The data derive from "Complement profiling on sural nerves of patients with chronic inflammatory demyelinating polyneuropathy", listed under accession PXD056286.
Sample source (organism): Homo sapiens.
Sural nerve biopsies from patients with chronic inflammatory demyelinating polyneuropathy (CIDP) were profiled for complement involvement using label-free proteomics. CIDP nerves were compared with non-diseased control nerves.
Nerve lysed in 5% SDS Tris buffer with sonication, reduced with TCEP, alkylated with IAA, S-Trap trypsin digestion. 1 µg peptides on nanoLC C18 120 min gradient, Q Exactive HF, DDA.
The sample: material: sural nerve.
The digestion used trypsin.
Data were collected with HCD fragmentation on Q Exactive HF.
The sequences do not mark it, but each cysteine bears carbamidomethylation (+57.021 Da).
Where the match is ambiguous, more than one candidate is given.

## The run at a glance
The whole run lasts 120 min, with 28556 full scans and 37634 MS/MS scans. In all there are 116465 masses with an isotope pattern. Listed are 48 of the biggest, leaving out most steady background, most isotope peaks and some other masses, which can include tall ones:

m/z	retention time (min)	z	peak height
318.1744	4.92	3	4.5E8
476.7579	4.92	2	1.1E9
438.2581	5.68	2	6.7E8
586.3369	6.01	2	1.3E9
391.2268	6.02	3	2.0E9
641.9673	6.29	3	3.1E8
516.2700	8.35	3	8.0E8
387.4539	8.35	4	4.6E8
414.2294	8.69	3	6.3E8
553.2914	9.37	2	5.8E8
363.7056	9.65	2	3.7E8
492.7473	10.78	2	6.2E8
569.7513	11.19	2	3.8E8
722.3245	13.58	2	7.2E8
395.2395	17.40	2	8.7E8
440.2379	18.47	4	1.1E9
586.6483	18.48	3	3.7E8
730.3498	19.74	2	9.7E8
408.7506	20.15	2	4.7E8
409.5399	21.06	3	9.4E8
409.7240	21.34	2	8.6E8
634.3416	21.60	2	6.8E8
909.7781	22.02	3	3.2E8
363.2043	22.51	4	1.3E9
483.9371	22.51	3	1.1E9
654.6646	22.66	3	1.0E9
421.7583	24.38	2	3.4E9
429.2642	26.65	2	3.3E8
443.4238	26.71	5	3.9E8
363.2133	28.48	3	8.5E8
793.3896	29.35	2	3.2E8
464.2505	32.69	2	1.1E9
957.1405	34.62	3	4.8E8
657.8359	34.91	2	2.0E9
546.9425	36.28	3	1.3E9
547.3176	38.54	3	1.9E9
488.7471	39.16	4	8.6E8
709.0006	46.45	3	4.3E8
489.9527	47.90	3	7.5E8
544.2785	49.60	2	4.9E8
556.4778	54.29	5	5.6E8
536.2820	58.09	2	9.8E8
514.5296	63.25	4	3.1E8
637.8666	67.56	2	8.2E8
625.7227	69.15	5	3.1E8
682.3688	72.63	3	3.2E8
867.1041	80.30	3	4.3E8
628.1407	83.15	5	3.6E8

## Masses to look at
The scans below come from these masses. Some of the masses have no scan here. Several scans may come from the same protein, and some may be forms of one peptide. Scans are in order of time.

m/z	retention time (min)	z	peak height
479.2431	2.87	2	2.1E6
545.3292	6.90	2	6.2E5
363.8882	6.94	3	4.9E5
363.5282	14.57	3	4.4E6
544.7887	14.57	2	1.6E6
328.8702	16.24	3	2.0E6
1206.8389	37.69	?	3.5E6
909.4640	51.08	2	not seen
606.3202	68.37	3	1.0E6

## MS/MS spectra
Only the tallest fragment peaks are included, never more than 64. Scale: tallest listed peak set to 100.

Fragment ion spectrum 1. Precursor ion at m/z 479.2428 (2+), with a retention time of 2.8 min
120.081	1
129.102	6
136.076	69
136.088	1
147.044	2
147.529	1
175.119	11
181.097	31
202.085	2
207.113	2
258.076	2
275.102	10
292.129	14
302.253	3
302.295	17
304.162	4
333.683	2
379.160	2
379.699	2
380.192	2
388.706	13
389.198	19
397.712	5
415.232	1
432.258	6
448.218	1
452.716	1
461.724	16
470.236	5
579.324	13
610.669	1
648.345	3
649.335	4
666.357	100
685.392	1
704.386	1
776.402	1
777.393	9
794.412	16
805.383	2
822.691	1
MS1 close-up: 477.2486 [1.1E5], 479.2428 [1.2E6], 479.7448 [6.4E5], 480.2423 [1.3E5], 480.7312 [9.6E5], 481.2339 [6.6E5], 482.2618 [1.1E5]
Peak assignments: y1 +R (175.119) | y2 +E (304.162) | y3 +K (432.258) | y4 +F (579.324) | y5 +S (666.357) | y5++ (333.683) | y6 +Q (794.412) | y6++ (397.712) | b2 +YQ (292.129) | b3 +S (379.160) | y3-NH3 (415.232) | y5-H2O (648.345) | y5-NH3 (649.335) | y6-H2O (776.402) | y6-NH3 (777.393) | y6-H2O++ (388.706) | y6-NH3++ (389.198) | b2-NH3 (275.102) | prec-H2O++ (470.236) | imm(F) (120.081) | imm(Y) (136.076)
Top hit: YQSFKER - 99%

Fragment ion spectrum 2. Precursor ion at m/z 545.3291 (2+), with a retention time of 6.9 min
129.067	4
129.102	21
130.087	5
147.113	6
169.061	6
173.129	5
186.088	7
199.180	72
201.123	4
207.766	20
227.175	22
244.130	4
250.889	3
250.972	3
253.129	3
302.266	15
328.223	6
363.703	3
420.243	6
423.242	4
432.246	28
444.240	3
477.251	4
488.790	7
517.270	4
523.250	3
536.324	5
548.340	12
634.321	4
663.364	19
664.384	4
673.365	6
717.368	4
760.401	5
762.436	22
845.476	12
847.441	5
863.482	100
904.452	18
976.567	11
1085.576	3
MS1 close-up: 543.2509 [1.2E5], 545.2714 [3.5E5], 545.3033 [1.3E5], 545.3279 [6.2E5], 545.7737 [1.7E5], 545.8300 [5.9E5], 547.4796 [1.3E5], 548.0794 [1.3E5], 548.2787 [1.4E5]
Peak assignments: y1 +K (147.113) | y4 +TAT (420.243) | y5 +K (548.340) | y6 +D (663.364) | y7 +V (762.436) | y8 +T (863.482) | y8++ (432.246) | y9 +I (976.567) | y9++ (488.790) | b2 +II (227.175) | b3 +T (328.223) | y1-H2O (129.102) | y1-NH3 (130.087) | y8-H2O (845.476) | y8-H2O++ (423.242) | a2 (199.180) | prec-H2O++ (536.324) | internal TV-CO (173.129) | internal TV (201.123) | internal DK (244.130)
Top hit: IITVDKTATK - 99%

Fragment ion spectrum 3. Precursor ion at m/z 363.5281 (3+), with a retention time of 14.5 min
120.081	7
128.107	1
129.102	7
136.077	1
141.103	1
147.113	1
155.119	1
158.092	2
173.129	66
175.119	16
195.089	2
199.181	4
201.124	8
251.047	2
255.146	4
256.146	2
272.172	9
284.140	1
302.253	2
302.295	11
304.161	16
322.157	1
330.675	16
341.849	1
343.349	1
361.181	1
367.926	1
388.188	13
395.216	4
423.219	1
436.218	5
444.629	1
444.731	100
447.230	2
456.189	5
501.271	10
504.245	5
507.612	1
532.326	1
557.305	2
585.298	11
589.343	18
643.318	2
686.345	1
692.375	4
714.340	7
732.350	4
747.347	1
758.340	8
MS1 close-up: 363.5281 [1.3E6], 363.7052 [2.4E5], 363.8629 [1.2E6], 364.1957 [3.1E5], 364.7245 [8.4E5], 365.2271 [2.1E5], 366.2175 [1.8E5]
Peak assignments: y1 +R (175.119) | y2 +E (304.161) | y4 +AE (504.245) | y5++ +R (330.675) | y6++ +D (388.188) | y7++ +L (444.731) | y8++ +L (501.271) | b2 +SL (201.124) | y1-NH3 (158.092) | y5-NH3 (643.318) | y5-NH3++ (322.157) | y6-NH3 (758.340) | y7-NH3++ (436.218) | a2 (173.129)
Top hit: SLLDRAEER - 99%

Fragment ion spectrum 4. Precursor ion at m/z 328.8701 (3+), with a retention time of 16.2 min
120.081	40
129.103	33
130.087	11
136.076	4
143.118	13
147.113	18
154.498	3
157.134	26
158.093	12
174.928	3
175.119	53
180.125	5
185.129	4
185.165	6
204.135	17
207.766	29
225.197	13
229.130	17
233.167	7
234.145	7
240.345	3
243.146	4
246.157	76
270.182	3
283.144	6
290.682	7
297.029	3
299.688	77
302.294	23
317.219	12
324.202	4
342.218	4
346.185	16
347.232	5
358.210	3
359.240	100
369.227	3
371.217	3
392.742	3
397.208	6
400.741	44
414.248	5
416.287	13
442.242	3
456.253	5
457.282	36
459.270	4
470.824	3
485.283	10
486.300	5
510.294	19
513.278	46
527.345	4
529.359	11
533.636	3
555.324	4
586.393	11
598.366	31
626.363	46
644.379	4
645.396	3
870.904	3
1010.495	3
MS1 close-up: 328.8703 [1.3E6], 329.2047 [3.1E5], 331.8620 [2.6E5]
Peak assignments: y1 +R (175.119) | y2 +A (246.157) | y3 +L (359.240) | y3++ (180.125) | y6 +DGL (644.379) | y7++ +R (400.741) | y8++ +I (457.282) | b2 +AI (185.129) | b4 +RD (456.253) | b5 +G (513.278) | b6 +L (626.363) | y1-NH3 (158.093) | y2-NH3 (229.130) | y3-NH3 (342.218) | b3-NH3 (324.202) | a2 (157.134) | a5 (485.283) | a6 (598.366) | internal IRDG (442.242)
Top hit: AIRDGLLAR - 99%

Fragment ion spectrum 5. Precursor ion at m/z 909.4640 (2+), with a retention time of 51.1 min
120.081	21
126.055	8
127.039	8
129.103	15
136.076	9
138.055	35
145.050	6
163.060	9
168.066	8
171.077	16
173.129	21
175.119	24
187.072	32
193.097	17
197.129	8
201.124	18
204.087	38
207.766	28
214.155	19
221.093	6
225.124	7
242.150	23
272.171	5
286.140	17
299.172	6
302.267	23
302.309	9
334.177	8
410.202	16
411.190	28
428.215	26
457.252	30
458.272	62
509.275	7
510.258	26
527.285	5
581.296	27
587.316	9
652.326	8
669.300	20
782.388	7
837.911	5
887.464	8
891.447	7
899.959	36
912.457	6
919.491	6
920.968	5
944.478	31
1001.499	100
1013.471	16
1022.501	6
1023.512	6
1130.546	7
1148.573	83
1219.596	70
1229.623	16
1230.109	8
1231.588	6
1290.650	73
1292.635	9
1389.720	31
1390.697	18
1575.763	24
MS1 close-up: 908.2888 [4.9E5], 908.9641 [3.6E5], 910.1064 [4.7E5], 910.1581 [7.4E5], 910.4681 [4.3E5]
Peak assignments: y1 +R (175.119) | y4 +PSV (458.272) | y5 +E (587.316) | y8 +SNV (887.464) | y9 +G (944.478) | y10 +G (1001.499) | y11 +F (1148.573) | y12 +A (1219.596) | y13 +A (1290.650) | y14 +V (1389.720) | y16 +GE (1575.763) | b2 +QL (242.150) | b3 +G (299.172) | b4 +E (428.215) | b5 +V (527.285) | y11-H2O (1130.546) | b2-NH3 (225.124) | b4-H2O (410.202) | b4-NH3 (411.190) | b5-H2O (509.275) | b5-NH3 (510.258) | b6-NH3 (581.296) | b7-NH3 (652.326) | b10-H2O (912.457) | a2 (214.155) | prec-H2O++ (899.959) | internal GE (187.072) | internal GEV (286.140) | imm(F) (120.081)
Top hit: QLGEVAAFGGSNVEPSVR via the M+1 peak - 99%

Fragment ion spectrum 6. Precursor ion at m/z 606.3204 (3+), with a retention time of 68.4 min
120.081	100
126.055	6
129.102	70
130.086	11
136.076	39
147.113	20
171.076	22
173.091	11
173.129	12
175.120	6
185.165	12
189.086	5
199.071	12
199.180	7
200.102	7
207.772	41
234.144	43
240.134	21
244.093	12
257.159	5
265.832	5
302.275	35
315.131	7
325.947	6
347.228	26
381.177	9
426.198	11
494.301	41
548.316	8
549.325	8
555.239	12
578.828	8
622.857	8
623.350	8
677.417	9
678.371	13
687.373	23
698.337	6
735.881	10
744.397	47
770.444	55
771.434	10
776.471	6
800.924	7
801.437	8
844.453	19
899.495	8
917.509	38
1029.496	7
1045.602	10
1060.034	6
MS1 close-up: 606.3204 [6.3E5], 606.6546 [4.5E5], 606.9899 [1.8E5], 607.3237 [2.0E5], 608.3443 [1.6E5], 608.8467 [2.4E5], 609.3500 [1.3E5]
Peak assignments: y1 +K (147.113) | y2 +S (234.144) | y3 +L (347.228) | y4 +F (494.301) | y6 +YL (770.444) | y7 +F (917.509) | y8 +K (1045.602) | y10++ +AQ (622.857) | y11++ +E (687.373) | y12++ +N (744.397) | y14++ +SL (844.453) | y1-H2O (129.102) | y1-NH3 (130.086) | y7-H2O (899.495) | y9-NH3++ (578.828) | y11-H2O++ (678.371) | b2-H2O (199.071) | b4-H2O (426.198) | b5-H2O (555.239) | b9-H2O (1029.496) | a2 (189.086) | internal AQ (200.102) | internal NE (244.093) | internal QK (257.159) | internal NEA (315.131) | imm(F) (120.081) | imm(Y) (136.076)
Top hit: ESLNEAQKFYLFLSK - 99%

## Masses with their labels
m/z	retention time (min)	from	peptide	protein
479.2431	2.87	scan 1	YQSFKER	SPTA1
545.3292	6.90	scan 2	IITVDKTATK	SPTA1
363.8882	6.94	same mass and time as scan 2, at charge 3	IITVDKTATK	SPTA1
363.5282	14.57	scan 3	SLLDRAEER	SPTA1
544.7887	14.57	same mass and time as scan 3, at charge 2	SLLDRAEER	SPTA1
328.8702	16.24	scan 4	AIRDGLLAR	SPTA1
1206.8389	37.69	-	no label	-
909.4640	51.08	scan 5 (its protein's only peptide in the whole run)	QLGEVAAFGGSNVEPSVR via the M+1 peak	DRP2 (rests on one peptide)
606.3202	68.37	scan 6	ESLNEAQKFYLFLSK	SPTA1

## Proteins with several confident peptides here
- Scans 1, 2, 3, 4 and 6: 5 peptides of Spectrin alpha chain, erythrocytic 1 (SPTA1, P02549). These scans cover residues 35-41, 532-541, 555-563, 1066-1074 and 1283-1297 of its 2419 residues.